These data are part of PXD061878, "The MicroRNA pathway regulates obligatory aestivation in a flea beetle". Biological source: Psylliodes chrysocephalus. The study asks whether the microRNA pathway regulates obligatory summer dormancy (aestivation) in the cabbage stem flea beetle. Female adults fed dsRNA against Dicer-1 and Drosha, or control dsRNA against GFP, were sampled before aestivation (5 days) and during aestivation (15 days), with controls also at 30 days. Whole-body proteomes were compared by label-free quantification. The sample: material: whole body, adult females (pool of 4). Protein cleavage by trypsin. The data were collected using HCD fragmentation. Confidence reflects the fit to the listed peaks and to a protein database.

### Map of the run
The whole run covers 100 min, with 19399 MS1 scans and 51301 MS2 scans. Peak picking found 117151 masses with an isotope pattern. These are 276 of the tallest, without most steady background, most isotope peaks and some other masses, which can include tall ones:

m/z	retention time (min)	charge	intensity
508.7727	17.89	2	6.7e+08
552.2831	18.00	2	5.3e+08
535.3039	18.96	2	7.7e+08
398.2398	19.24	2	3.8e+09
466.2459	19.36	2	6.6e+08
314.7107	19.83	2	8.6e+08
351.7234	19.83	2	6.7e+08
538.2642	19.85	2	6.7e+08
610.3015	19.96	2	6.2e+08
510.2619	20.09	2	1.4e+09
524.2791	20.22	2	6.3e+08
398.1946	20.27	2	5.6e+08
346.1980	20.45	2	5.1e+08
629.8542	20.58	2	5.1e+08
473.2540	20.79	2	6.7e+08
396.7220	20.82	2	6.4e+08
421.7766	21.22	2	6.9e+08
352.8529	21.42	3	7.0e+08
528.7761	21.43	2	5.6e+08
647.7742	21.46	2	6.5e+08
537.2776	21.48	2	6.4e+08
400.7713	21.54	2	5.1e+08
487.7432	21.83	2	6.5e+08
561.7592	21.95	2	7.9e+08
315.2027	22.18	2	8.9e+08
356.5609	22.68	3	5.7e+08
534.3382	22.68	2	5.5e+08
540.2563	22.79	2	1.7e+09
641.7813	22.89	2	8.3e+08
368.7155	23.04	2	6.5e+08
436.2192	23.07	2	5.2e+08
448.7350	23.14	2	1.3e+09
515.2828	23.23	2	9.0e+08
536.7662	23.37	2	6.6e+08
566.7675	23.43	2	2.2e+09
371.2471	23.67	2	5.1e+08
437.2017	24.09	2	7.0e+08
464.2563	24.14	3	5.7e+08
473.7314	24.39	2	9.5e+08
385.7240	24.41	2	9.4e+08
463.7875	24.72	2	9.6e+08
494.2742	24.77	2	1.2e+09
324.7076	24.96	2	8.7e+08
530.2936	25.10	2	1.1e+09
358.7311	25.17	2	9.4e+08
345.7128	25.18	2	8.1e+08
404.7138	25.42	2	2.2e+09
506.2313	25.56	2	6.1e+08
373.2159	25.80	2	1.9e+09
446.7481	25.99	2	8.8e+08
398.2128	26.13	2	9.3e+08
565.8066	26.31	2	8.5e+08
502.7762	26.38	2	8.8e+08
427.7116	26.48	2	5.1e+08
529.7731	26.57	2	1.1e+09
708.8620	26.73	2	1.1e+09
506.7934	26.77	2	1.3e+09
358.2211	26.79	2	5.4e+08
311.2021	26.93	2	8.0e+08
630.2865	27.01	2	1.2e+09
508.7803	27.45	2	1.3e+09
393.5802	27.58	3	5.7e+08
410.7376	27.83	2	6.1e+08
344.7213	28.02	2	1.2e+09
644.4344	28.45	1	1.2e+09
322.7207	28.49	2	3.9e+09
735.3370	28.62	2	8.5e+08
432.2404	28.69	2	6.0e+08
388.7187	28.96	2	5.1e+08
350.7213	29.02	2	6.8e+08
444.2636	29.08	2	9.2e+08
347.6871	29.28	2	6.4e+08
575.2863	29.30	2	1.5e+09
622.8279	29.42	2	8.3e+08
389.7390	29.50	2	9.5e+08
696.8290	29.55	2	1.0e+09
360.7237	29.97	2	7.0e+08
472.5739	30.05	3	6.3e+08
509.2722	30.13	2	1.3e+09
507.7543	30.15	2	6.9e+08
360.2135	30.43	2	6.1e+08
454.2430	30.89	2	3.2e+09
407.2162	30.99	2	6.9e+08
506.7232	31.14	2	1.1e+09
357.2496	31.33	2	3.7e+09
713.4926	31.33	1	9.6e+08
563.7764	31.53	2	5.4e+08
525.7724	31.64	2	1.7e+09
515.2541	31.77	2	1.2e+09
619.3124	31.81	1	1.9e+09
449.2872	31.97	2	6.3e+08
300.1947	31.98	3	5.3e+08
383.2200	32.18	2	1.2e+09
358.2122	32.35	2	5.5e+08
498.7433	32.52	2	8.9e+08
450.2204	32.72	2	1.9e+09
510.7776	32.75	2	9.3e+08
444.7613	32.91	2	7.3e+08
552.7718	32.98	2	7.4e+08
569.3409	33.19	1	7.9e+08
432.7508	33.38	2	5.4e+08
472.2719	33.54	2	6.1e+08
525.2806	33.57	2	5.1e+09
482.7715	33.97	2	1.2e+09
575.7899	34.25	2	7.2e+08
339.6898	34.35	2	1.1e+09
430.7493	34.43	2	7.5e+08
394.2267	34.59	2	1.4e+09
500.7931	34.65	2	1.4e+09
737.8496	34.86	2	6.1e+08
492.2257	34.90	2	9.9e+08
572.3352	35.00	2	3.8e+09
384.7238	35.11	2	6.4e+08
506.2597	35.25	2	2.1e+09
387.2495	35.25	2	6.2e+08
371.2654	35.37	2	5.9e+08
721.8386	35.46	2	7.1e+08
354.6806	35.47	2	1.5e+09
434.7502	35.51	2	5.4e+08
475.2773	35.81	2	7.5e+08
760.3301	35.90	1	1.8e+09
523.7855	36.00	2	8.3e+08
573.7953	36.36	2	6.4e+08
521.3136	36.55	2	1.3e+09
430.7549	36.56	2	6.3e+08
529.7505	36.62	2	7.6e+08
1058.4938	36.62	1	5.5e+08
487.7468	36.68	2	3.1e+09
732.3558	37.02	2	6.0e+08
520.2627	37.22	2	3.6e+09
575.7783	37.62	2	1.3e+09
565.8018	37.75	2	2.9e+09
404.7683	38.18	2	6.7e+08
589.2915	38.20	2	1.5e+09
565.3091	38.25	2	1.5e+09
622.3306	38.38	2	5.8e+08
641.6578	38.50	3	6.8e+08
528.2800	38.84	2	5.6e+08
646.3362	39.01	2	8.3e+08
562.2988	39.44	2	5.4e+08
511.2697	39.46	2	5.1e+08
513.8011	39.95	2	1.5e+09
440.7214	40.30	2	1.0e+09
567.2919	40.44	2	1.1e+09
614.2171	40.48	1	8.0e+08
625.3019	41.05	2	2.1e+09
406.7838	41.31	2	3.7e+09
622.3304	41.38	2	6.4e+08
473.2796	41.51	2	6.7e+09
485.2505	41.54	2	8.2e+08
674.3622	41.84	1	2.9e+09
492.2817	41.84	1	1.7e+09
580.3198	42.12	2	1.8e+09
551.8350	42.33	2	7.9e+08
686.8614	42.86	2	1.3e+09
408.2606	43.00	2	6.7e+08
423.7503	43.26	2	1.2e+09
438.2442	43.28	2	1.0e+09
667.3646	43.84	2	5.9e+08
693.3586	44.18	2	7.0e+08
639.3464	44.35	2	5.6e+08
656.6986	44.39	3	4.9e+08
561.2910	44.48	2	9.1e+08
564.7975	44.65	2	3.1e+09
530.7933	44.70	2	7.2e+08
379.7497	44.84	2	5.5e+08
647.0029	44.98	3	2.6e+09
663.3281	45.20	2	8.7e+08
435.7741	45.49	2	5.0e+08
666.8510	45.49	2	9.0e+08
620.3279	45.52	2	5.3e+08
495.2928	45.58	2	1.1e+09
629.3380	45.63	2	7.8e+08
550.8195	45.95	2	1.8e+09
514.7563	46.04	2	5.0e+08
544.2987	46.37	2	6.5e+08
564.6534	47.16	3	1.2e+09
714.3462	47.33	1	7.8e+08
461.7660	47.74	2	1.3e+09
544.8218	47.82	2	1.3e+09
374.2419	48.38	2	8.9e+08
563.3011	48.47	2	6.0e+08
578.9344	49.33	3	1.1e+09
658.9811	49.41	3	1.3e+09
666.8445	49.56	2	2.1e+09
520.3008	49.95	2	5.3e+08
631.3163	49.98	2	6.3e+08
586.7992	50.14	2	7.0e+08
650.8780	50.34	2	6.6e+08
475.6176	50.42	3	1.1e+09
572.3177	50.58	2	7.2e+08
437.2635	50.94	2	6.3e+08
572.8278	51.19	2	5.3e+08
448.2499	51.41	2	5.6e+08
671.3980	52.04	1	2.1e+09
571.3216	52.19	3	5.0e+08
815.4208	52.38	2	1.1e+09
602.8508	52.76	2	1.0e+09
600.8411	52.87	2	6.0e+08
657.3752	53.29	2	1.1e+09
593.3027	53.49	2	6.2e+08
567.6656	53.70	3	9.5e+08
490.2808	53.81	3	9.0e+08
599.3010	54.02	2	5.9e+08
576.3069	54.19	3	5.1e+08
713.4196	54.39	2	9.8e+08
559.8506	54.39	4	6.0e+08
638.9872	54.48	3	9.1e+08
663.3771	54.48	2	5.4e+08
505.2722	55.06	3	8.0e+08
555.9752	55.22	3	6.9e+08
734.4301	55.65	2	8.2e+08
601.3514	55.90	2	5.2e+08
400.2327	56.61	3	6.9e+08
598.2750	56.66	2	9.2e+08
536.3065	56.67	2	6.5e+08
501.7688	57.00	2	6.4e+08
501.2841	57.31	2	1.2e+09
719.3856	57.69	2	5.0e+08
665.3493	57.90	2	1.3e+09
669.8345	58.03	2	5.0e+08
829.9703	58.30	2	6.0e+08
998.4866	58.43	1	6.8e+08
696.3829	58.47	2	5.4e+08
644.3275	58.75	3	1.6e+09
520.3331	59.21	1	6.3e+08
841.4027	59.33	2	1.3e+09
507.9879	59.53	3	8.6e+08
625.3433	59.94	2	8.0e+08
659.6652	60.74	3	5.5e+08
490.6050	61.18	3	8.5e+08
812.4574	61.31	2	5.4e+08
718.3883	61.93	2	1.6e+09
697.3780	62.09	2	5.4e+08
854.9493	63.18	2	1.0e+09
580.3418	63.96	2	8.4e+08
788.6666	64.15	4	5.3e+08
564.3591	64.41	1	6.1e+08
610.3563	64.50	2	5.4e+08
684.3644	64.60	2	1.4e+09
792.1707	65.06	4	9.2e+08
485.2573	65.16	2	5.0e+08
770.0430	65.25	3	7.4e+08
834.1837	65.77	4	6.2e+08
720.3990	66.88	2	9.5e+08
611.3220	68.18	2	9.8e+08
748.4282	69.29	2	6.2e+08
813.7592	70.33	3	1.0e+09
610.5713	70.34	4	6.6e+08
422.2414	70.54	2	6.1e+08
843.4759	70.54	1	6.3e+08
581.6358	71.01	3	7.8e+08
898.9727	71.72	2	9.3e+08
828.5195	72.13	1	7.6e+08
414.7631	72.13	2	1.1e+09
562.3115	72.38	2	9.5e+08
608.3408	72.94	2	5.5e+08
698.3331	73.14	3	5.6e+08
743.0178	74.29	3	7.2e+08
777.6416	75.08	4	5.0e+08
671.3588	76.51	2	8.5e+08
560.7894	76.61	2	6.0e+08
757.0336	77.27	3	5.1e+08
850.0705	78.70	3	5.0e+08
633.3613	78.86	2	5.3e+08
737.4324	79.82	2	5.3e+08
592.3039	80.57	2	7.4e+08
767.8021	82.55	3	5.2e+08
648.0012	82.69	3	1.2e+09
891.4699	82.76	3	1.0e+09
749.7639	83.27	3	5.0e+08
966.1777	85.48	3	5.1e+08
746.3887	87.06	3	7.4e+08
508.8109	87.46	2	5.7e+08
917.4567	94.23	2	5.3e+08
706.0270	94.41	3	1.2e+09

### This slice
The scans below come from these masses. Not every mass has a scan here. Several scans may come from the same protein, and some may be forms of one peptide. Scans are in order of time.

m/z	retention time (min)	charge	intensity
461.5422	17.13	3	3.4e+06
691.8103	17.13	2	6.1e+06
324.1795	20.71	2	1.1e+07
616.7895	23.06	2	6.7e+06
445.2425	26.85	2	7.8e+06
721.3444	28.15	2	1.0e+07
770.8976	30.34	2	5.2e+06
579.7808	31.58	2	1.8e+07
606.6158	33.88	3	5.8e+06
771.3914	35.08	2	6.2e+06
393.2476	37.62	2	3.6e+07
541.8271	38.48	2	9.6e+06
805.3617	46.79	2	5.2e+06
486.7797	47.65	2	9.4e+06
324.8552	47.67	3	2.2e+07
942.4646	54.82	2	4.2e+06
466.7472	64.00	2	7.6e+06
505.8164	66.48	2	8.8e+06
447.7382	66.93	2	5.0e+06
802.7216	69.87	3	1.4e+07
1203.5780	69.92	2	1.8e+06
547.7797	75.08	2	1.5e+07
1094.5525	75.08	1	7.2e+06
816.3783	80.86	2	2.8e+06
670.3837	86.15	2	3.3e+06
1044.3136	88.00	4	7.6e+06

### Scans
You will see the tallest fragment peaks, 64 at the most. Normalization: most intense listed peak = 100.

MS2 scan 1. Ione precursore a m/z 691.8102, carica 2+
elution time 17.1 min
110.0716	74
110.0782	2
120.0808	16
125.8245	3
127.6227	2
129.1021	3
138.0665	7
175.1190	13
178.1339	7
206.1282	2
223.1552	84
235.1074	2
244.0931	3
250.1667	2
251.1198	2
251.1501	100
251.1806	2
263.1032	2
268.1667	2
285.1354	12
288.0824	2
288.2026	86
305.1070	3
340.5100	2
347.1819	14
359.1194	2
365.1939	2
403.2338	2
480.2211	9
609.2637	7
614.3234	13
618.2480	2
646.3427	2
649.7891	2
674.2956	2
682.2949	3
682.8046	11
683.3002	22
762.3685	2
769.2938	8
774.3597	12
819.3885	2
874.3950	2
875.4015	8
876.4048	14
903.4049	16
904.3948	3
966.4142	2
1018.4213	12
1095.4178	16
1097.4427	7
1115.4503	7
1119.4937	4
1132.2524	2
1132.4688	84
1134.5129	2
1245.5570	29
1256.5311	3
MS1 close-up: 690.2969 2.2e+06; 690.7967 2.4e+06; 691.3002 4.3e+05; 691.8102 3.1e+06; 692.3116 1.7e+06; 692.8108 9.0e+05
Interpretation: HLNDEC[+57.0215]PNDLR
Confidence: 99%
Peak annotations: 110.0716 = imm H, 175.1190 = y1, 223.1552 = a2, 251.1501 = b2, 288.2026 = y2, 347.1819 = b3-18, 359.1194 = NDE internal, 365.1939 = b3, 403.2338 = y3, 480.2211 = b4, 609.2637 = b5, 614.3234 = y5, 682.8046 = parent-18^2, 683.3002 = parent-17^2, 769.2938 = b6, 774.3597 = y6, 903.4049 = y7, 1018.4213 = y8, 1095.4178 = b9, 1115.4503 = y9-17, 1132.4688 = y9, 1245.5570 = y10

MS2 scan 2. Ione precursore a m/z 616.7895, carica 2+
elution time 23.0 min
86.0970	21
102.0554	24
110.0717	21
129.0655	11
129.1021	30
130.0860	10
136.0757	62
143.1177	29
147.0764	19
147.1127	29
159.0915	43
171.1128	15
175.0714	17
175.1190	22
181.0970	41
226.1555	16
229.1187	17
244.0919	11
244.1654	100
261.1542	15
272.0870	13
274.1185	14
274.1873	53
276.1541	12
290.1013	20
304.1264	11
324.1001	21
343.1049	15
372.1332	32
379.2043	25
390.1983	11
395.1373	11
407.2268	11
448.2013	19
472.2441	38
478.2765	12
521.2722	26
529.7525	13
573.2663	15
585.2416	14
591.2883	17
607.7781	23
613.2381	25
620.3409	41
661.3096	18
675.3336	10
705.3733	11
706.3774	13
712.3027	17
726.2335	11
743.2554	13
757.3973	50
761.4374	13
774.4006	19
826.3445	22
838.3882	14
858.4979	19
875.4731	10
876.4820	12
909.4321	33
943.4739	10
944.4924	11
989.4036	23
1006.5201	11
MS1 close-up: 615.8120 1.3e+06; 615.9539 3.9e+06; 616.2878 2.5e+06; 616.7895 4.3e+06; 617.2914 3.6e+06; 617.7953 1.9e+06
Interpretation: SSDWHVNYPK
Confidence: 99%
Peak annotations: 110.0717 = imm H, 129.1021 = y1-18, 130.0860 = y1-17, 136.0757 = imm Y, 147.0764 = a2, 147.1127 = y1, 159.0915 = imm W, 175.0714 = b2, 226.1555 = y2-18, 244.1654 = y2, 272.0870 = b3-18, 290.1013 = b3, 379.2043 = y6^2, 390.1983 = y3-17, 407.2268 = y3, 472.2441 = y7^2, 521.2722 = y4, 529.7525 = y8^2, 573.2663 = y9^2, 585.2416 = a5, 607.7781 = parent-18^2, 613.2381 = b5, 620.3409 = y5, 712.3027 = b6, 757.3973 = y6, 826.3445 = b7, 943.4739 = y7, 989.4036 = b8

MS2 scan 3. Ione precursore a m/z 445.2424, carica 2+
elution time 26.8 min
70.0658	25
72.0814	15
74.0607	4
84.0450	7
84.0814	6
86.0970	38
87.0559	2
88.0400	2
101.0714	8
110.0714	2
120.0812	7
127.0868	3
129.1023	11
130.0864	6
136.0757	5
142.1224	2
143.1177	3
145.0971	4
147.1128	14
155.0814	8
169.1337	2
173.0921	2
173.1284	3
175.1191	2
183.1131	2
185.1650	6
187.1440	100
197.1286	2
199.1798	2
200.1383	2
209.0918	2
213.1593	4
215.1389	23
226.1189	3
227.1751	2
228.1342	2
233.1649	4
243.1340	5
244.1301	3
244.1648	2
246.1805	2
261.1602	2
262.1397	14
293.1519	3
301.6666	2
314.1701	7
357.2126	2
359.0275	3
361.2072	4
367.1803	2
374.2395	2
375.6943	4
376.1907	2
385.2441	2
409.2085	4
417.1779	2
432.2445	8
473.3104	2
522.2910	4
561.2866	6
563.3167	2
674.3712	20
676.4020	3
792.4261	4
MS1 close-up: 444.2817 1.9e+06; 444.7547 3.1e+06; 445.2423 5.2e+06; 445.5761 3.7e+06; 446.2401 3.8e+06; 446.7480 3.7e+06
Interpretation: PGFDVQVK
Confidence: 90%
Peak annotations: 70.0658 = imm P, 72.0814 = imm V, 84.0450 = imm Q-17, 84.0814 = imm K-17, 88.0400 = imm D, 101.0714 = imm Q, 120.0812 = imm F, 127.0868 = a2, 129.1023 = y1-18, 130.0864 = y1-17, 147.1128 = y1, 155.0814 = b2, 246.1805 = y2, 357.2126 = y3-17, 374.2395 = y3, 417.1779 = b4, 473.3104 = y4, 792.4261 = y7

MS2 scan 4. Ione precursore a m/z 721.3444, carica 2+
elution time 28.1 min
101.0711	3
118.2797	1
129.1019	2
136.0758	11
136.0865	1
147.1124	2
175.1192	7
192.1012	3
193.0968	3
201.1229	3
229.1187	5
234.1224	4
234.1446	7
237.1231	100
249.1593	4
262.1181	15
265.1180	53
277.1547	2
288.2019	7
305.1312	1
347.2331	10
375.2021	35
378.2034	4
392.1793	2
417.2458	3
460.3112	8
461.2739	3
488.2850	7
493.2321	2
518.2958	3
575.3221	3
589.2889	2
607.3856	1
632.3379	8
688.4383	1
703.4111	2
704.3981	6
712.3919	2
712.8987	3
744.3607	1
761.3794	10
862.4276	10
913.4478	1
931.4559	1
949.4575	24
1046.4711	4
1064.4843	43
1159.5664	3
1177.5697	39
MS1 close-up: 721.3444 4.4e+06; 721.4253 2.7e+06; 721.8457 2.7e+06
Interpretation: TYLDSTENTEIR
Confidence: 99%
Peak annotations: 136.0758 = imm Y, 175.1192 = y1, 201.1229 = LD-28 internal, 229.1187 = LD internal, 237.1231 = a2, 249.1593 = YL-28 internal, 265.1180 = b2, 277.1547 = YL internal, 288.2019 = y2, 378.2034 = b3, 392.1793 = YLD internal, 417.2458 = y3, 493.2321 = b4, 518.2958 = y4, 589.2889 = y10^2, 632.3379 = y5, 744.3607 = y6-17, 761.3794 = y6, 862.4276 = y7, 931.4559 = y8-18, 949.4575 = y8, 1046.4711 = y9-18, 1064.4843 = y9, 1159.5664 = y10-18, 1177.5697 = y10

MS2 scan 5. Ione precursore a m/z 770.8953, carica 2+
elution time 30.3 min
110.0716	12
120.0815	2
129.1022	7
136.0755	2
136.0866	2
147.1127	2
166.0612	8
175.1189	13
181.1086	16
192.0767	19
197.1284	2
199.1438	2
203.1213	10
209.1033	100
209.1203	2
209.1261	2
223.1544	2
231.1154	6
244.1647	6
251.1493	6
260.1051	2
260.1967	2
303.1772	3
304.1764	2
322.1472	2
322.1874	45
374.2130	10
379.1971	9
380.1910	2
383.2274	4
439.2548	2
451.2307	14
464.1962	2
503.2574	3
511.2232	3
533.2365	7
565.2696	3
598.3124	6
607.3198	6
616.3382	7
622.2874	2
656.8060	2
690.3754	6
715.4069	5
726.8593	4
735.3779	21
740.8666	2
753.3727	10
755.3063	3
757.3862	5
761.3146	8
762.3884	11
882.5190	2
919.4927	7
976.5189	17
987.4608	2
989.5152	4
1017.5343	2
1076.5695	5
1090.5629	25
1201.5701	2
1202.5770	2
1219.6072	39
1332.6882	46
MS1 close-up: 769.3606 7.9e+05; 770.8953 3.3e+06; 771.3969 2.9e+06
Interpretation: AHLENGGFVLEAGAR
Confidence: 99%
Peak annotations: 110.0716 = imm H, 120.0815 = imm F, 175.1189 = y1, 181.1086 = a2, 209.1033 = b2, 223.1544 = HL-28 internal, 251.1493 = HL internal, 303.1772 = y3, 304.1764 = b3-18, 322.1874 = b3, 374.2130 = y4, 380.1910 = HLE internal, 451.2307 = b4, 503.2574 = y5, 565.2696 = b5, 616.3382 = y6, 622.2874 = b6, 715.4069 = y7, 726.8593 = y14-17^2, 735.3779 = y14^2, 762.3884 = parent-17^2, 919.4927 = y9, 976.5189 = y10, 1090.5629 = y11, 1202.5770 = y12-17, 1219.6072 = y12, 1332.6882 = y13

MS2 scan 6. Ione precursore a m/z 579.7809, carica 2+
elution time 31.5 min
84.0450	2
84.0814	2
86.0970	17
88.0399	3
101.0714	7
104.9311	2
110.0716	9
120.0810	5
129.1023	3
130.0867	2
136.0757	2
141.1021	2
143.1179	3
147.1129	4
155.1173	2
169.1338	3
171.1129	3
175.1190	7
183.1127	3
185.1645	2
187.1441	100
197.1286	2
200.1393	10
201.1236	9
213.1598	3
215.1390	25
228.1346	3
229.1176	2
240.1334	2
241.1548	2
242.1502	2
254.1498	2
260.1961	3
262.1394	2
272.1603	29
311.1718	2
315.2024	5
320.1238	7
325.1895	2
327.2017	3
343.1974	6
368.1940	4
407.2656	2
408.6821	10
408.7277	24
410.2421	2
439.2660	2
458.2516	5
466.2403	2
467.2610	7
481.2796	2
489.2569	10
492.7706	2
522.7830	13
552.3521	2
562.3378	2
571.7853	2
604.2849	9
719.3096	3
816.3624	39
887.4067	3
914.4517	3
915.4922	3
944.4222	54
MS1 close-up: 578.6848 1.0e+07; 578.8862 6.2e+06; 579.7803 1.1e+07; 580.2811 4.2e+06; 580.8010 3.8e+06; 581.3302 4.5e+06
Interpretation: TIGAPDDWAGR
Confidence: 99%
Peak annotations: 86.0970 = imm L/I, 88.0399 = imm D, 143.1179 = IG-28 internal, 171.1129 = IG internal, 175.1190 = y1, 187.1441 = a2, 197.1286 = b2-18, 215.1390 = b2, 242.1502 = IGA internal, 254.1498 = b3-18, 272.1603 = b3, 315.2024 = a4, 325.1895 = b4-18, 343.1974 = b4, 408.6821 = y7^2, 489.2569 = y4, 604.2849 = y5, 719.3096 = y6, 816.3624 = y7, 887.4067 = y8, 944.4222 = y9

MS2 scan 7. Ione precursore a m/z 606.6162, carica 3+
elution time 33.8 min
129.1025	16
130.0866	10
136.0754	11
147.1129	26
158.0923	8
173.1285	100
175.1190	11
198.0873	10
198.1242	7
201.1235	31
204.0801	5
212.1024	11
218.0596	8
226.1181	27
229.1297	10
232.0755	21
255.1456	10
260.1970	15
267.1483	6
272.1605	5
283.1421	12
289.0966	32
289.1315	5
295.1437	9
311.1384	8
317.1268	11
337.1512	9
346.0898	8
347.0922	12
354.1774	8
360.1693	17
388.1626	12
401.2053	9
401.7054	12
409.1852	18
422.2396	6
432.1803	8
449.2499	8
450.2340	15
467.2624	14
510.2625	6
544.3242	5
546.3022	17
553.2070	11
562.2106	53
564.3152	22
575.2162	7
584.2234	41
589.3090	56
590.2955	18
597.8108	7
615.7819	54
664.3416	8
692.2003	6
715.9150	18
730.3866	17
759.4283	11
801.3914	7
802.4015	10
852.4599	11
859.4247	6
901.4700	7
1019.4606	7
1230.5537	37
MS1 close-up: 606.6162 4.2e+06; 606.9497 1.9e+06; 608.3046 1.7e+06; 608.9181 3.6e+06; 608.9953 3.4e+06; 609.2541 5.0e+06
Interpretation: SIAC[+57.0215]GVPNC[+57.0215]EGEFHLK
Confidence: 99%
Peak annotations: 129.1025 = y1-18, 130.0866 = y1-17, 147.1129 = y1, 173.1285 = a2, 201.1235 = b2, 260.1970 = y2, 272.1605 = b3, 289.0966 = AC[+57.0215]G internal, 317.1268 = C[+57.0215]GV internal, 388.1626 = AC[+57.0215]GV internal, 544.3242 = y4, 615.7819 = y10^2, 730.3866 = y6, 859.4247 = y7, 1019.4606 = y8, 1230.5537 = y10

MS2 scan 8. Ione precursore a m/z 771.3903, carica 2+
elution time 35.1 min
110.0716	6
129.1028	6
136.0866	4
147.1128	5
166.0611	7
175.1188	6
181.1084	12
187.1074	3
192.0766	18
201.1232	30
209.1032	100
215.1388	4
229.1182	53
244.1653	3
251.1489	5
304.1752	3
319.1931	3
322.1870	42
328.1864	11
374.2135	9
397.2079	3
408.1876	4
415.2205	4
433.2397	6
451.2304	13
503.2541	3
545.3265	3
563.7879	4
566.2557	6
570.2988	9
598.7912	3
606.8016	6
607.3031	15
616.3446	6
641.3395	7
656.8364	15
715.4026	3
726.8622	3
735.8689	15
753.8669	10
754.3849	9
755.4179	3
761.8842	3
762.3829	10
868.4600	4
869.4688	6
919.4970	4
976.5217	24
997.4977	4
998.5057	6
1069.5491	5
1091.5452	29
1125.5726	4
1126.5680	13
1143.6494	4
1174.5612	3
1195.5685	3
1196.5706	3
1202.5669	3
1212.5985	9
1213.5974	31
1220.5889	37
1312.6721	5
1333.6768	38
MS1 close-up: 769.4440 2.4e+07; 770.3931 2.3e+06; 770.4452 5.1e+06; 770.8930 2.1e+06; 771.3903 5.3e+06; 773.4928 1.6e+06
Compared with scan 5, the neutral mass is about 0.99 Da heavier. Shared peaks include that scan's b4, y1, y4, y5, y6, y7, y9 and y10. Moved by the same mass, divided by the ion's charge: that scan's b5 to 566.2557, y11 to 1091.5452, y12 to 1220.5889, y13 to 1333.6768, y14^2 to 735.8689.
Interpretation: AHLEN[+0.9840]GGFVLEAGAR
Confidence: 99%
Peak annotations: 110.0716 = imm H, 175.1188 = y1, 181.1084 = a2, 209.1032 = b2, 251.1489 = HL internal, 304.1752 = b3-18, 322.1870 = b3, 374.2135 = y4, 451.2304 = b4, 503.2541 = y5, 566.2557 = b5, 616.3446 = y6, 715.4026 = y7, 726.8622 = y14-18^2, 735.8689 = y14^2, 762.3829 = parent-18^2, 919.4970 = y9, 976.5217 = y10, 1091.5452 = y11, 1202.5669 = y12-18, 1220.5889 = y12, 1333.6768 = y13

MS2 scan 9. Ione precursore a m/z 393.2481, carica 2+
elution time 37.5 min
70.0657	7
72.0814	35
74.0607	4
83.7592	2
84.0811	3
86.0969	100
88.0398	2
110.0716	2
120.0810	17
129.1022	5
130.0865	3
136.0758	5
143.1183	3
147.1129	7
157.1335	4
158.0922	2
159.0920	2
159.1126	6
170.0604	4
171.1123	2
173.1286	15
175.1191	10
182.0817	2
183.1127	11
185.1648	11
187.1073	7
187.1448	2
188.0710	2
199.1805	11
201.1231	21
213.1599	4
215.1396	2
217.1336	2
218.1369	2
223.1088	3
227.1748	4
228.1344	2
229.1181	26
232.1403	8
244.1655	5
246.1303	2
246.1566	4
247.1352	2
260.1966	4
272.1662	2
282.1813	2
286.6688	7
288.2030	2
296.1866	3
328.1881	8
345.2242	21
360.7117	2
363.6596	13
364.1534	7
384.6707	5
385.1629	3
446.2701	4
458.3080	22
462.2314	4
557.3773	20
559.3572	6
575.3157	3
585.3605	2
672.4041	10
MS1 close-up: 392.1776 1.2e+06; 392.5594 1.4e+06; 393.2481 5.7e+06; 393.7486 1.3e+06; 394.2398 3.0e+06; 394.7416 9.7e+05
Interpretation: LDVLLGR
Confidence: 99%
Peak annotations: 72.0814 = imm V, 86.0969 = imm L/I, 88.0398 = imm D, 143.1183 = LG-28 internal, 158.0922 = y1-17, 171.1123 = LG internal, 175.1191 = y1, 185.1648 = VL-28 internal, 199.1805 = LL-28 internal, 201.1231 = a2, 213.1599 = VL internal, 227.1748 = LL internal, 229.1181 = b2, 232.1403 = y2, 328.1881 = b3, 345.2242 = y3, 458.3080 = y4, 557.3773 = y5, 672.4041 = y6

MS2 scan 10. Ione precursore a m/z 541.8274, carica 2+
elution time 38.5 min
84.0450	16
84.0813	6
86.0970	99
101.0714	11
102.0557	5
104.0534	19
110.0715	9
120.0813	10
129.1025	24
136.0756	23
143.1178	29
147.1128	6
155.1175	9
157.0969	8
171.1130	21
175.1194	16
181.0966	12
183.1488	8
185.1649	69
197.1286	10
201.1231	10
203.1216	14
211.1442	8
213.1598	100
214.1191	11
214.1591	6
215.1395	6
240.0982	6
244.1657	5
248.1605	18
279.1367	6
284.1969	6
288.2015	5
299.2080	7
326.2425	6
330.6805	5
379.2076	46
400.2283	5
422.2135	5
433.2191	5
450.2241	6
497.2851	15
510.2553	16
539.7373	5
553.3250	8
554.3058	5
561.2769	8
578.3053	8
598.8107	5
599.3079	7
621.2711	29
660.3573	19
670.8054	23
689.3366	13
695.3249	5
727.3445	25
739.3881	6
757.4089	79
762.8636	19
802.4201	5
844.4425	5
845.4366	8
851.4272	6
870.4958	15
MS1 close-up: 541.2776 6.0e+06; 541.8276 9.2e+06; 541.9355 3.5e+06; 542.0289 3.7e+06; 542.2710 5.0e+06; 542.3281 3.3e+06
Interpretation: VIIPPISDTK
Confidence: 90%
Peak annotations: 84.0813 = imm K-17, 86.0970 = imm L/I, 129.1025 = y1-18, 147.1128 = y1, 183.1488 = IP-28 internal, 185.1649 = a2, 201.1231 = IS internal, 211.1442 = IP internal, 213.1598 = b2, 248.1605 = y2, 326.2425 = b3, 330.6805 = y6^2, 379.2076 = y7^2, 450.2241 = y4, 510.2553 = PPISD internal, 660.3573 = y6, 757.4089 = y7, 870.4958 = y8

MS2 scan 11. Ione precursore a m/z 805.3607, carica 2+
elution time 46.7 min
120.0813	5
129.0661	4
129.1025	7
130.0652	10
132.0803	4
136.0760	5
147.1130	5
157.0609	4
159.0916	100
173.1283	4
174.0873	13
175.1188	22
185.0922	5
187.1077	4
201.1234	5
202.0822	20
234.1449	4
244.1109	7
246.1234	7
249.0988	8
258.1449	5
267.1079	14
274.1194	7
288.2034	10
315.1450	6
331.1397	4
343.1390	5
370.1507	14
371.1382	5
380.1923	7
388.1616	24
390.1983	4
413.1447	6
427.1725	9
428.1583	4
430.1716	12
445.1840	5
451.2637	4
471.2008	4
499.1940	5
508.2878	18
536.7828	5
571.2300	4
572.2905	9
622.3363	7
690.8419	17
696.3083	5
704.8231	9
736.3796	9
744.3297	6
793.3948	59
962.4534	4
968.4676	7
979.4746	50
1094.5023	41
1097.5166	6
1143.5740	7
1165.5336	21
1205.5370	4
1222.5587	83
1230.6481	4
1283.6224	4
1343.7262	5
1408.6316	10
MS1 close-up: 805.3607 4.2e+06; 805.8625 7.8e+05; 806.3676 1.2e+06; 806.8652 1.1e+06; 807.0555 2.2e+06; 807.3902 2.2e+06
Interpretation: NSWGADWGNNGYIR
Confidence: 99%
Peak annotations: 129.0661 = GA internal, 136.0760 = imm Y, 159.0916 = imm W, 174.0873 = a2, 175.1188 = y1, 202.0822 = b2, 246.1234 = SW-28 internal, 274.1194 = SW internal, 288.2034 = y2, 315.1450 = WGA internal, 331.1397 = SWG internal, 343.1390 = GNNG internal, 370.1507 = b3-18, 371.1382 = b3-17, 388.1616 = b3, 427.1725 = b4-18, 428.1583 = b4-17, 430.1716 = WGAD internal, 445.1840 = b4, 451.2637 = y3, 499.1940 = b5-17, 508.2878 = y4, 622.3363 = y5, 696.3083 = y12-17^2, 704.8231 = y12^2, 736.3796 = y6, 793.3948 = y7, 962.4534 = y8-17, 979.4746 = y8, 1094.5023 = y9, 1165.5336 = y10, 1205.5370 = y11-17, 1222.5587 = y11, 1408.6316 = y12

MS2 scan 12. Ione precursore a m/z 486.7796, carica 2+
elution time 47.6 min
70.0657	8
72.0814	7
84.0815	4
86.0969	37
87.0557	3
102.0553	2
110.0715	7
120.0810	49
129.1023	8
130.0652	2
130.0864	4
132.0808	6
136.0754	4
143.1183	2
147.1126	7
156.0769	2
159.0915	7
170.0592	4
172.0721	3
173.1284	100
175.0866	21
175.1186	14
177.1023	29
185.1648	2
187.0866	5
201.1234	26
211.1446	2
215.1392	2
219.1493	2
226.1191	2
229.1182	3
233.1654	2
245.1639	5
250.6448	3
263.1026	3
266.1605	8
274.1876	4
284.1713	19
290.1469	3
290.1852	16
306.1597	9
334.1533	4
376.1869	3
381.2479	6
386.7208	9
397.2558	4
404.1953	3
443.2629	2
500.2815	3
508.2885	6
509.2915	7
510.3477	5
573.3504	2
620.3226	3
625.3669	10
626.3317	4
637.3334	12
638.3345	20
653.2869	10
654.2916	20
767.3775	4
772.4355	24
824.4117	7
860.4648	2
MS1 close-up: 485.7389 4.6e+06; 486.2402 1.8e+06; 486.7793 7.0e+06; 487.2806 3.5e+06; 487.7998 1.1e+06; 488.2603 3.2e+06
Interpretation: SLFDLIHK
Confidence: 99%
Peak annotations: 84.0815 = imm K-17, 86.0969 = imm L/I, 110.0715 = imm H, 120.0810 = imm F, 129.1023 = y1-18, 130.0864 = y1-17, 147.1126 = y1, 173.1284 = a2, 201.1234 = b2, 229.1182 = DL internal, 263.1026 = FD internal, 266.1605 = y2-18, 284.1713 = y2, 376.1869 = LFD internal, 386.7208 = y6^2, 397.2558 = y3, 443.2629 = y7^2, 625.3669 = y5, 772.4355 = y6

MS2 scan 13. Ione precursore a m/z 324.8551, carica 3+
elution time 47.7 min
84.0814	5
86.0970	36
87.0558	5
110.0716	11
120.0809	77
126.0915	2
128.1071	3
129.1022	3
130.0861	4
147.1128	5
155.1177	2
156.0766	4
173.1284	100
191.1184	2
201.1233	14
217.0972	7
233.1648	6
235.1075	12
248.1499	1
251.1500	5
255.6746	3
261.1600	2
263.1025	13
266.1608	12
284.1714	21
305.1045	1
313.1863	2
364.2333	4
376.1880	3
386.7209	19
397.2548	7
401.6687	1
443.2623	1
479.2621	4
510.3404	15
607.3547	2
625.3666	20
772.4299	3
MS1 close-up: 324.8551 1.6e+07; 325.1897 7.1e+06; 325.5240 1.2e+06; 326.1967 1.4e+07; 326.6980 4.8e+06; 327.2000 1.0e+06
Same neutral mass as scan 12, at another charge and at about the same time. The peaks in common include that scan's b2, y1, y2, y3, y5, y6, y6^2 and y7^2.
Interpretation: SLFDLIHK
Confidence: 99%
Peak annotations: 84.0814 = imm K-17, 86.0970 = imm L/I, 110.0716 = imm H, 120.0809 = imm F, 129.1022 = y1-18, 130.0861 = y1-17, 147.1128 = y1, 173.1284 = a2, 201.1233 = b2, 233.1648 = LF-28 internal, 235.1075 = FD-28 internal, 251.1500 = IH internal, 255.6746 = y4^2, 261.1600 = LF internal, 263.1025 = FD internal, 266.1608 = y2-18, 284.1714 = y2, 313.1863 = y5^2, 364.2333 = LIH internal, 376.1880 = LFD internal, 386.7209 = y6^2, 397.2548 = y3, 443.2623 = y7^2, 479.2621 = DLIH internal, 510.3404 = y4, 607.3547 = y5-18, 625.3666 = y5, 772.4299 = y6

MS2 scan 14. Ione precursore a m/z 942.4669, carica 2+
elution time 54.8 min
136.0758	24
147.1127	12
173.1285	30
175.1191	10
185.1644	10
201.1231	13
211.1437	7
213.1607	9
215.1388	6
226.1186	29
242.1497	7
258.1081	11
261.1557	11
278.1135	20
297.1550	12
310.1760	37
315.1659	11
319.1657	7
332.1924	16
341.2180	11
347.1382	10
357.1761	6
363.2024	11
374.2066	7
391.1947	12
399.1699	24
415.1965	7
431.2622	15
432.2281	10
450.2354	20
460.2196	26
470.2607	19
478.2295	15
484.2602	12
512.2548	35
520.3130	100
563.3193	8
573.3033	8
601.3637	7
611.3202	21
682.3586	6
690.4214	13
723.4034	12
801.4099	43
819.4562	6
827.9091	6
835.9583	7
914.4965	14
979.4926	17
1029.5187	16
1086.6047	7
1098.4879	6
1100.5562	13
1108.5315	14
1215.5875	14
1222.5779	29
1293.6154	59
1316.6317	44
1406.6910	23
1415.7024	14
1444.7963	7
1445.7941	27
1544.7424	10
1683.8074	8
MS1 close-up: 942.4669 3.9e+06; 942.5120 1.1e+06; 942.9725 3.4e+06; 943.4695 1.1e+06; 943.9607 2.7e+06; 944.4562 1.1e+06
Interpretation: SIGGYIANEC[+57.0215]EGLPIYK
Confidence: 99%
Peak annotations: 136.0758 = imm Y, 147.1127 = y1, 173.1285 = a2, 201.1231 = b2, 211.1437 = LP internal, 278.1135 = GGY internal, 297.1550 = b4-18, 310.1760 = y2, 315.1659 = b4, 374.2066 = PIY internal, 391.1947 = IGGY internal, 450.2354 = a5, 460.2196 = b5-18, 478.2295 = b5, 520.3130 = y4, 573.3033 = b6-18, 690.4214 = y6, 819.4562 = y7, 979.4926 = y8, 1108.5315 = y9, 1222.5779 = y10, 1293.6154 = y11, 1406.6910 = y12, 1683.8074 = y15
Probably co-isolated: VLQEVTDADIPTELADR/2 at m/z 942.98, with 175.1191 = y1, 213.1607 = b2, 341.2180 = b3, 470.2607 = b4, 801.4099 = y7, 914.4965 = y8, 1029.5187 = y9, 1100.5562 = y10, 1215.5875 = y11, 1316.6317 = y12, 1415.7024 = y13, 1544.7424 = y14

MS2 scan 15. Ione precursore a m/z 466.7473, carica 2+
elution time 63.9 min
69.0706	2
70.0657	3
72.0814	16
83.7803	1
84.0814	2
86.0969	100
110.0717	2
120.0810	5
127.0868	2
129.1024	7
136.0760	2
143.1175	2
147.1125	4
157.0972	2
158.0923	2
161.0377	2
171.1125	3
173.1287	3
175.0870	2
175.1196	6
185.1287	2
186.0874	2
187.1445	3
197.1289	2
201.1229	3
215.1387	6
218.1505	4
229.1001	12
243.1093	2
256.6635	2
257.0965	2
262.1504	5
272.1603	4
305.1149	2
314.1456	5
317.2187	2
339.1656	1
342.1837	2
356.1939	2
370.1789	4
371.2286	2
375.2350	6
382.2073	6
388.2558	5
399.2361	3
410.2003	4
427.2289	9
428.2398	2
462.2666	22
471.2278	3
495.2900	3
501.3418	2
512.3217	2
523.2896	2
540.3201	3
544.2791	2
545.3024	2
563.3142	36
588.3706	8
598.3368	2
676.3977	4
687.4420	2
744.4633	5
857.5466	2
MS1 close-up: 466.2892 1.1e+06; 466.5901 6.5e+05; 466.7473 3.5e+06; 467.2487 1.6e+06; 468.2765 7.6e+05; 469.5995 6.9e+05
Interpretation: C[+39.9949]IITSLSR
Confidence: 75%
Close rivals: none of these, 25%
Peak annotations: 86.0969 = imm L/I, 158.0923 = y1-17, 173.1287 = SL-28 internal, 175.1196 = y1, 187.1445 = IT-28 internal, 197.1289 = IT-18 internal, 201.1229 = SL internal, 215.1387 = IT internal, 229.1001 = a2, 257.0965 = b2, 262.1504 = y2, 342.1837 = a3, 370.1789 = b3, 375.2350 = y3, 462.2666 = y4, 471.2278 = b4, 545.3024 = y5-18, 563.3142 = y5, 676.3977 = y6

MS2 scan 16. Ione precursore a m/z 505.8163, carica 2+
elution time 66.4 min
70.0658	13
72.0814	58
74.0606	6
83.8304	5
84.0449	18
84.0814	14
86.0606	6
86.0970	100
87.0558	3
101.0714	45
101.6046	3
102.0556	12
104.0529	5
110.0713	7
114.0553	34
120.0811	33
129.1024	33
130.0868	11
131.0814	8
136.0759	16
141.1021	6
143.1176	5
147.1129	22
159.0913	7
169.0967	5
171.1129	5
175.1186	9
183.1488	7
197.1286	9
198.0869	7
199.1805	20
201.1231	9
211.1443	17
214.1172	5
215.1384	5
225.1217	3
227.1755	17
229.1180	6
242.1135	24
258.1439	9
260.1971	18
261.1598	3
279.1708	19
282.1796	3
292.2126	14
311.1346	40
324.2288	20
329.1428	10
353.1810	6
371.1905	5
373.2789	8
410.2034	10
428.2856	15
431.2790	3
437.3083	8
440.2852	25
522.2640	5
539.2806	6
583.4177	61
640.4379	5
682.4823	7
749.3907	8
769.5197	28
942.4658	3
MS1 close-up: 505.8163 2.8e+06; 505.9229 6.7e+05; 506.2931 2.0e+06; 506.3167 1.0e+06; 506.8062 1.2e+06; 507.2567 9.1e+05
Interpretation: [+42.0106]-AQSVPLILK
Confidence: 99%
Peak annotations: 70.0658 = imm P, 72.0814 = imm V, 84.0449 = imm Q-17, 84.0814 = imm K-17, 86.0606 = a1, 86.0970 = imm L/I, 101.0714 = imm Q, 114.0553 = b1, 129.1024 = y1-18, 130.0868 = y1-17, 147.1129 = y1, 183.1488 = PL-28 internal, 197.1286 = VP internal, 199.1805 = LI-28 internal, 211.1443 = PL internal, 214.1172 = a2, 227.1755 = LI internal, 242.1135 = b2, 260.1971 = y2, 292.2126 = y5^2, 311.1346 = b3-18, 324.2288 = PLI internal, 329.1428 = b3, 373.2789 = y3, 410.2034 = b4-18, 440.2852 = y8-18^2, 583.4177 = y5, 682.4823 = y6, 769.5197 = y7

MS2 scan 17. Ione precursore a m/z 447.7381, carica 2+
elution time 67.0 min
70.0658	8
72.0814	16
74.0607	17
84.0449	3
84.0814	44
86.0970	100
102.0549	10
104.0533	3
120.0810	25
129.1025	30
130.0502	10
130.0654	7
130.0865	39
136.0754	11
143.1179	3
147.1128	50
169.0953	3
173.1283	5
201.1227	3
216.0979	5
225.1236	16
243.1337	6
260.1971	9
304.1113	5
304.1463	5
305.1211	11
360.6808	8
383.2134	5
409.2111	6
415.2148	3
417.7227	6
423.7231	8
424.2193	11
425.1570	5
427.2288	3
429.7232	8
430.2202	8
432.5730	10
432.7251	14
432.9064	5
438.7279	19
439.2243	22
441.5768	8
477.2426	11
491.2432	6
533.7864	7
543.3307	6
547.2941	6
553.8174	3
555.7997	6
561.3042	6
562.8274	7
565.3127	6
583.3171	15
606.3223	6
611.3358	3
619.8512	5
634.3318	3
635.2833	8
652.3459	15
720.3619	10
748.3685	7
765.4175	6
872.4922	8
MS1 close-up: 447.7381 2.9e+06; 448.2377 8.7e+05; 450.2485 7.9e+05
Interpretation: LESLYNR
Confidence: 30%
Close rivals: none of these, 70%
Peak annotations: 84.0449 = imm E-18, 86.0970 = imm L/I, 102.0549 = imm E, 136.0754 = imm Y, 225.1236 = b2-18, 243.1337 = b2, 439.2243 = parent-17^2, 565.3127 = y4, 606.3223 = b5, 634.3318 = y5-18, 652.3459 = y5, 720.3619 = b6

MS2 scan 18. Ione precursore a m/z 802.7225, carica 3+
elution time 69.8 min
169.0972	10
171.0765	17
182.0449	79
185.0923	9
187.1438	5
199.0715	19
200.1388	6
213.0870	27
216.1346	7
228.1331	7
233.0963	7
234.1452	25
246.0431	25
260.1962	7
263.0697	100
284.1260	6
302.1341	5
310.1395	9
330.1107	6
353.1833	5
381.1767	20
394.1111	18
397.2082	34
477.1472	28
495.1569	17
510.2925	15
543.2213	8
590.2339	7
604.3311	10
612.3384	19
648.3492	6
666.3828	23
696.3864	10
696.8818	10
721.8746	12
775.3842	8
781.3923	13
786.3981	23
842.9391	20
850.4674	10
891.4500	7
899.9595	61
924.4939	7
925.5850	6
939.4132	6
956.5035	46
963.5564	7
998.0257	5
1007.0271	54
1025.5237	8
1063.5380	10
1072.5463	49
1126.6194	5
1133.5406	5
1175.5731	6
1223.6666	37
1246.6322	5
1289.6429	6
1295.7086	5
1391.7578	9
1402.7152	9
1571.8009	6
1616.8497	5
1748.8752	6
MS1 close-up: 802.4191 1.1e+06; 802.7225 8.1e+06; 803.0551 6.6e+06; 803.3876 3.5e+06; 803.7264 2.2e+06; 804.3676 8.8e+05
Interpretation: DM[+15.9949]MTINIEFNRPFDGVIYSK
Confidence: 99%
Peak annotations: 199.0715 = b2-64, 200.1388 = IN-28 internal, 216.1346 = y2-18, 228.1331 = IN internal, 233.0963 = MT internal, 234.1452 = y2, 263.0697 = b2, 330.1107 = b3-64, 394.1111 = b3, 397.2082 = y3, 477.1472 = b4-18, 495.1569 = b4, 510.2925 = y4, 590.2339 = b5-18, 666.3828 = y6, 721.8746 = y12^2, 781.3923 = parent-64^3, 786.3981 = y13^2, 842.9391 = y14^2, 891.4500 = y15-17^2, 899.9595 = y15^2, 956.5035 = y16^2, 998.0257 = y17-18^2, 1007.0271 = y17^2, 1025.5237 = y9, 1063.5380 = y18-18^2, 1072.5463 = y18^2

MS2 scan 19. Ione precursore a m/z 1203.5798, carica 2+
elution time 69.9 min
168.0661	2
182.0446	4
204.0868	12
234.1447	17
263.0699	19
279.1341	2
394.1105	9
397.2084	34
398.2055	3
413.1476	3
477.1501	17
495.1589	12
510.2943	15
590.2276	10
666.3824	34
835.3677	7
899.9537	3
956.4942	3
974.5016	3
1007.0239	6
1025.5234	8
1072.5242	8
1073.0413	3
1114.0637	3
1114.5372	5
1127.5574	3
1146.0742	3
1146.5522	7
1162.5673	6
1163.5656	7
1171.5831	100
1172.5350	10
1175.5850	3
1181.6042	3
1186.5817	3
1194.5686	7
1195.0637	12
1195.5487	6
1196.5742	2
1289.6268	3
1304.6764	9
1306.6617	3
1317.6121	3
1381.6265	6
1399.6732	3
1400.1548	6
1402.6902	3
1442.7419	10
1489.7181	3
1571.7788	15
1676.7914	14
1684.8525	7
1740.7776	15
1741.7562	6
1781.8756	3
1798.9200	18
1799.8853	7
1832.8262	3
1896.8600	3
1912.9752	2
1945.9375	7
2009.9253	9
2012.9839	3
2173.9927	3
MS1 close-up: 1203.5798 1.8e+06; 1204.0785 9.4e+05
The same neutral mass as scan 18, at another charge and at about the same time. Shared peaks include scan 18's y2, y3, y4, y6, y9, y15^2, y16^2 and y17^2.
Interpretation: DM[+15.9949]MTINIEFNRPFDGVIYSK
Confidence: 95%
Peak annotations: 234.1447 = y2, 263.0699 = b2, 394.1105 = b3, 397.2084 = y3, 477.1501 = b4-18, 495.1589 = b4, 510.2943 = y4, 590.2276 = b5-18, 666.3824 = y6, 835.3677 = b7, 899.9537 = y15^2, 956.4942 = y16^2, 1007.0239 = y17^2, 1025.5234 = y9, 1114.0637 = y19-64^2, 1146.0742 = y19^2, 1171.5831 = parent-64^2, 1194.5686 = parent-18^2, 1195.0637 = parent-17^2, 1381.6265 = b11, 1442.7419 = y12, 1571.7788 = y13, 1684.8525 = y14, 1740.7776 = b14, 1781.8756 = y15-17, 1798.9200 = y15, 1896.8600 = b16, 1945.9375 = b17-64, 2009.9253 = b17

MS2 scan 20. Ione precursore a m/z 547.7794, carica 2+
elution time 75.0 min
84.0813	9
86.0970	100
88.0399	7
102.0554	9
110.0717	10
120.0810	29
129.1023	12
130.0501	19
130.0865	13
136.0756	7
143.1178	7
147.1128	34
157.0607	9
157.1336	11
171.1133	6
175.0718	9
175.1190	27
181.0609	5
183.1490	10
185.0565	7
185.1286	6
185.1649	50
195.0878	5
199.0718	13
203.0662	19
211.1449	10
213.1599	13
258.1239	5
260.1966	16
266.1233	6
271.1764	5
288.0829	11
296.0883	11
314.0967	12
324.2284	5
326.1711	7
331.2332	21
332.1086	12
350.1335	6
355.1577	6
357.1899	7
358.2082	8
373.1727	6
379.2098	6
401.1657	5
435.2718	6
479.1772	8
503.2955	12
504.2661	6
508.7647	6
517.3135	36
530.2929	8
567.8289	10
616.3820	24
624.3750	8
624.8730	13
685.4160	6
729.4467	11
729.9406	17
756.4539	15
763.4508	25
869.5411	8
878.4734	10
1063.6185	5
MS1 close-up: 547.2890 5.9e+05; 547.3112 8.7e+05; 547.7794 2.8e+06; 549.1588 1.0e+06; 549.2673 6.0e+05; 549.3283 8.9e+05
Interpretation: [+42.0106]-SSDFVWAIK
Confidence: 99%
Peak annotations: 84.0813 = imm K-17, 86.0970 = imm L/I, 88.0399 = imm D, 102.0554 = a1, 120.0810 = imm F, 129.1023 = y1-18, 130.0501 = b1, 130.0865 = y1-17, 147.1128 = y1, 157.1336 = AI-28 internal, 175.0718 = SD-28 internal, 185.0565 = SD-18 internal, 185.1286 = AI internal, 199.0718 = b2-18, 203.0662 = SD internal, 258.1239 = WA internal, 260.1966 = y2, 314.0967 = b3-18, 331.2332 = y3, 332.1086 = b3, 350.1335 = SDF internal, 357.1899 = VWA internal, 479.1772 = b4, 517.3135 = y4, 616.3820 = y5, 763.4508 = y6, 878.4734 = y7

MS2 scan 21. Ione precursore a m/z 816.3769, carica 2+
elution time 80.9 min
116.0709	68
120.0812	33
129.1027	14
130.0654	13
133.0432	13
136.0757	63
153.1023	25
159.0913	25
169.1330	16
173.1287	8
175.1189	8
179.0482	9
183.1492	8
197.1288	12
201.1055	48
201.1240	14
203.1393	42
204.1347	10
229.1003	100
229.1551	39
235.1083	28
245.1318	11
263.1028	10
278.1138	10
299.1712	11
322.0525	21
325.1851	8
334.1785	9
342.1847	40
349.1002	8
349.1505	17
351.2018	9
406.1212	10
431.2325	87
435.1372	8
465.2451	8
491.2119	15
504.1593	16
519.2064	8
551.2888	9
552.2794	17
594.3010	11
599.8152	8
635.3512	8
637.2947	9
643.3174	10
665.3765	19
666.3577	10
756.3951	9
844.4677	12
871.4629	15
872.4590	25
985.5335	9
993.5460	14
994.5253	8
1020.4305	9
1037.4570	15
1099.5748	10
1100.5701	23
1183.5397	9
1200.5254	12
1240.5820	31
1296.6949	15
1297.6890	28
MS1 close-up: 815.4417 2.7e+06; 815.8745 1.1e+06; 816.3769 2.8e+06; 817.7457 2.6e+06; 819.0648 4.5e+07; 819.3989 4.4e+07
Interpretation: GMC[+57.0215]GIGLYNAYPMLA via the M+1 peak
Confidence: 99%
Peak annotations: 133.0432 = imm C(cam), 136.0757 = imm Y, 203.1393 = y2, 334.1785 = y3, 342.1847 = PML internal, 349.1002 = b3, 349.1505 = YNA internal, 406.1212 = b4, 431.2325 = y4, 491.2119 = a5, 519.2064 = b5, 594.3010 = y5, 1020.4305 = b10-17, 1037.4570 = b10, 1200.5254 = b11

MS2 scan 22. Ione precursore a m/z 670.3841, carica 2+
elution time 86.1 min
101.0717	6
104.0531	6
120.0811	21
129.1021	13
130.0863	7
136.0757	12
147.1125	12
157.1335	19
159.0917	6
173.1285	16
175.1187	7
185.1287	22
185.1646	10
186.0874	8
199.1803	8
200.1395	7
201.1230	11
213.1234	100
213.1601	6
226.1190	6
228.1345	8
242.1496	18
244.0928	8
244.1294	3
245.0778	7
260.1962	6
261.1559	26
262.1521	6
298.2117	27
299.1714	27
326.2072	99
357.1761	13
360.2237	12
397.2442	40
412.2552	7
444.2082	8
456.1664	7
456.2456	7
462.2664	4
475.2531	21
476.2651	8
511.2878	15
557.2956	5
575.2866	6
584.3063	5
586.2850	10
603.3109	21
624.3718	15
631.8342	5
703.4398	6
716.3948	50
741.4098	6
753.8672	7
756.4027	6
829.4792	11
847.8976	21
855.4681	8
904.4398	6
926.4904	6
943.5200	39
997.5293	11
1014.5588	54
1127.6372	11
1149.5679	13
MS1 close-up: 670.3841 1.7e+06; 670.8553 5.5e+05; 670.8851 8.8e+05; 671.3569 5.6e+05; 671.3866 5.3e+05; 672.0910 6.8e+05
Interpretation: [+42.0106]-AVIANIIQDVNK
Confidence: 99%
Peak annotations: 101.0717 = imm Q, 129.1021 = y1-18, 130.0863 = y1-17, 147.1125 = y1, 185.1287 = a2, 185.1646 = VI-28 internal, 186.0874 = AN internal, 200.1395 = NI-28 internal, 213.1234 = b2, 213.1601 = VI internal, 228.1345 = NI internal, 242.1496 = IQ internal, 244.0928 = QD internal, 244.1294 = y2-17, 261.1559 = y2, 298.2117 = a3, 299.1714 = IAN internal, 326.2072 = b3, 357.1761 = IQD internal, 360.2237 = y3, 397.2442 = b4, 412.2552 = IANI internal, 456.2456 = IQDV internal, 475.2531 = y4, 511.2878 = b5, 586.2850 = y5-17, 603.3109 = y5, 624.3718 = b6, 716.3948 = y6, 829.4792 = y7, 926.4904 = y8-17, 943.5200 = y8, 997.5293 = y9-17, 1014.5588 = y9, 1127.6372 = y10

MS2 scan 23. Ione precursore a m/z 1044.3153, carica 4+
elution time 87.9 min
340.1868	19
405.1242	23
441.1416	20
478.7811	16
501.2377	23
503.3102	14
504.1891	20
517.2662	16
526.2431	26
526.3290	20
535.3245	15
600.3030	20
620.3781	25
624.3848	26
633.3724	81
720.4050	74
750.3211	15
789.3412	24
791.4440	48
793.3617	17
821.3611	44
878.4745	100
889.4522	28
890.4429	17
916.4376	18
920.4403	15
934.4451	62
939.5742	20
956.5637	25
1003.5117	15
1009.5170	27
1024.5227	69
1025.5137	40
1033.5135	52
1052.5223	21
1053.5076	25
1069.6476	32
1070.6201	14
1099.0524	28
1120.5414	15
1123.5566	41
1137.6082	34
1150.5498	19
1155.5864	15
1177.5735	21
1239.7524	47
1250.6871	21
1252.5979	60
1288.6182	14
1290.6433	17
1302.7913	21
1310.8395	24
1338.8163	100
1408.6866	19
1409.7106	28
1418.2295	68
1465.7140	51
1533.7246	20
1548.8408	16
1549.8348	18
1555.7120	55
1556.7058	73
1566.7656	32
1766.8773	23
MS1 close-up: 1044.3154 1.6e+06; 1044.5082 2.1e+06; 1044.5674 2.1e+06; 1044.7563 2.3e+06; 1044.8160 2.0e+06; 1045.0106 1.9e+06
Interpretation: no reliable match
Several fragments fit a peptide of similar m/z: LC[+57.0215]GSGFQAIVSGLQDIETGC[+57.0215]AEISLTGGVENMSASPYVVR/4 at m/z 1044.01, with 633.3724 = y5, 720.4050 = y6, 750.3211 = b7, 791.4440 = y7, 821.3611 = b8, 878.4745 = y8, 934.4451 = b9, 1009.5170 = y9, 1033.5135 = b10, 1120.5414 = b11, 1123.5566 = y10, 1177.5735 = b12, 1252.5979 = y11, 1290.6433 = b13, 1408.6866 = y13, 1465.7140 = y14, 1566.7656 = y15, 1766.8773 = y17

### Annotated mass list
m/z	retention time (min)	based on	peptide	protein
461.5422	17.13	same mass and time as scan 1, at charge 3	HLNDEC[+57.0215]PNDLR	Pathogenesis-related protein 5-like (A0A9P0CP84)
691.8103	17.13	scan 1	HLNDEC[+57.0215]PNDLR	Pathogenesis-related protein 5-like (A0A9P0CP84)
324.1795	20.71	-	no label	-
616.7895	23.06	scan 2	SSDWHVNYPK	Pathogenesis-related protein 5-like (A0A9P0CP84)
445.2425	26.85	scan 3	PGFDVQVK	ZP domain-containing protein (A0A9P0D5U5)
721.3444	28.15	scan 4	TYLDSTENTEIR	Myotrophin (A0A9P0GFS4)
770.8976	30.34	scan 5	AHLENGGFVLEAGAR	Pathogenesis-related protein 5-like (A0A9P0CP84)
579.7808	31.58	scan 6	TIGAPDDWAGR	Pathogenesis-related protein 5-like (A0A9P0CP84)
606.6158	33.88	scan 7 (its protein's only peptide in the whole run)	SIAC[+57.0215]GVPNC[+57.0215]EGEFHLK	Uncharacterized protein (A0A9P0CZT7) (rests on one peptide)
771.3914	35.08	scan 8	AHLEN[+0.9840]GGFVLEAGAR	Pathogenesis-related protein 5-like (A0A9P0CP84)
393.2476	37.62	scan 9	LDVLLGR	ZP domain-containing protein (A0A9P0D5U5)
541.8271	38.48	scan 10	VIIPPISDTK	Integral membrane protein 2 (A0A9P0D4M8)
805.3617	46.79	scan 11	NSWGADWGNNGYIR	Uncharacterized protein (A0A9P0GID7)
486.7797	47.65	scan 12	SLFDLIHK	Integral membrane protein 2 (A0A9P0D4M8)
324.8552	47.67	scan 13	SLFDLIHK	Integral membrane protein 2 (A0A9P0D4M8)
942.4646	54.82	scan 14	SIGGYIANEC[+57.0215]EGLPIYK	Integral membrane protein 2 (A0A9P0D4M8)
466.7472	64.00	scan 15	C[+39.9949]IITSLSR (uncertain)	3'(2'),5'-bisphosphate nucleotidase 1 (A0A9P0D2V0), if the peptide is right
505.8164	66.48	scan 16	[+42.0106]-AQSVPLILK	3'(2'),5'-bisphosphate nucleotidase 1 (A0A9P0D2V0)
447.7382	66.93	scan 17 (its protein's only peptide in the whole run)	LESLYNR (only a guess)	Defective in cullin neddylation protein (A0A9P0D403), if the peptide is right (rests on one peptide)
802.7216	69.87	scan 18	DM[+15.9949]MTINIEFNRPFDGVIYSK	ZP domain-containing protein (A0A9P0D5U5)
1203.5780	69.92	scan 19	DM[+15.9949]MTINIEFNRPFDGVIYSK	ZP domain-containing protein (A0A9P0D5U5)
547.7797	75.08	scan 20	[+42.0106]-SSDFVWAIK	Myotrophin (A0A9P0GFS4)
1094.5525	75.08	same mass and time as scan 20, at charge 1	[+42.0106]-SSDFVWAIK	Myotrophin (A0A9P0GFS4)
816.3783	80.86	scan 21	GMC[+57.0215]GIGLYNAYPMLA via the M+1 peak	Uncharacterized protein (A0A9P0GID7)
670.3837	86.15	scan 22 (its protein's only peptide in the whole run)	[+42.0106]-AVIANIIQDVNK	Elongation of very long chain fatty acids protein (A0A9P0CBX5) (rests on one peptide)
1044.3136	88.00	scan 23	no label	-

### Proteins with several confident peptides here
- Scans 1, 2, 5, 6 and 8: 4 peptides of Pathogenesis-related protein 5-like (PSYICH_LOCUS6221, A0A9P0CP84). These scans cover residues 45-59, 61-71, 157-167 and 203-212 of its 246 residues.
- Scans 3, 9, 18 and 19: 3 peptides of ZP domain-containing protein (PSYICH_LOCUS11444, A0A9P0D5U5). These scans cover residues 638-657, 761-767 and 794-801 of its 969 residues.
- Scans 4 and 20: 2 peptides of Myotrophin (PSYICH_LOCUS12779, A0A9P0GFS4). These scans cover residues 2-10 and 102-113 of its 118 residues.
- Scans 10, 12, 13 and 14: 3 peptides of Integral membrane protein 2 (PSYICH_LOCUS13968, A0A9P0D4M8). These scans cover residues 221-228 and 247-273 of its 323 residues.
- Scans 11 and 21: 2 peptides of Uncharacterized protein (PSYICH_LOCUS11707, A0A9P0GID7). These scans cover residues 287-300 and 306-320 of its 320 residues.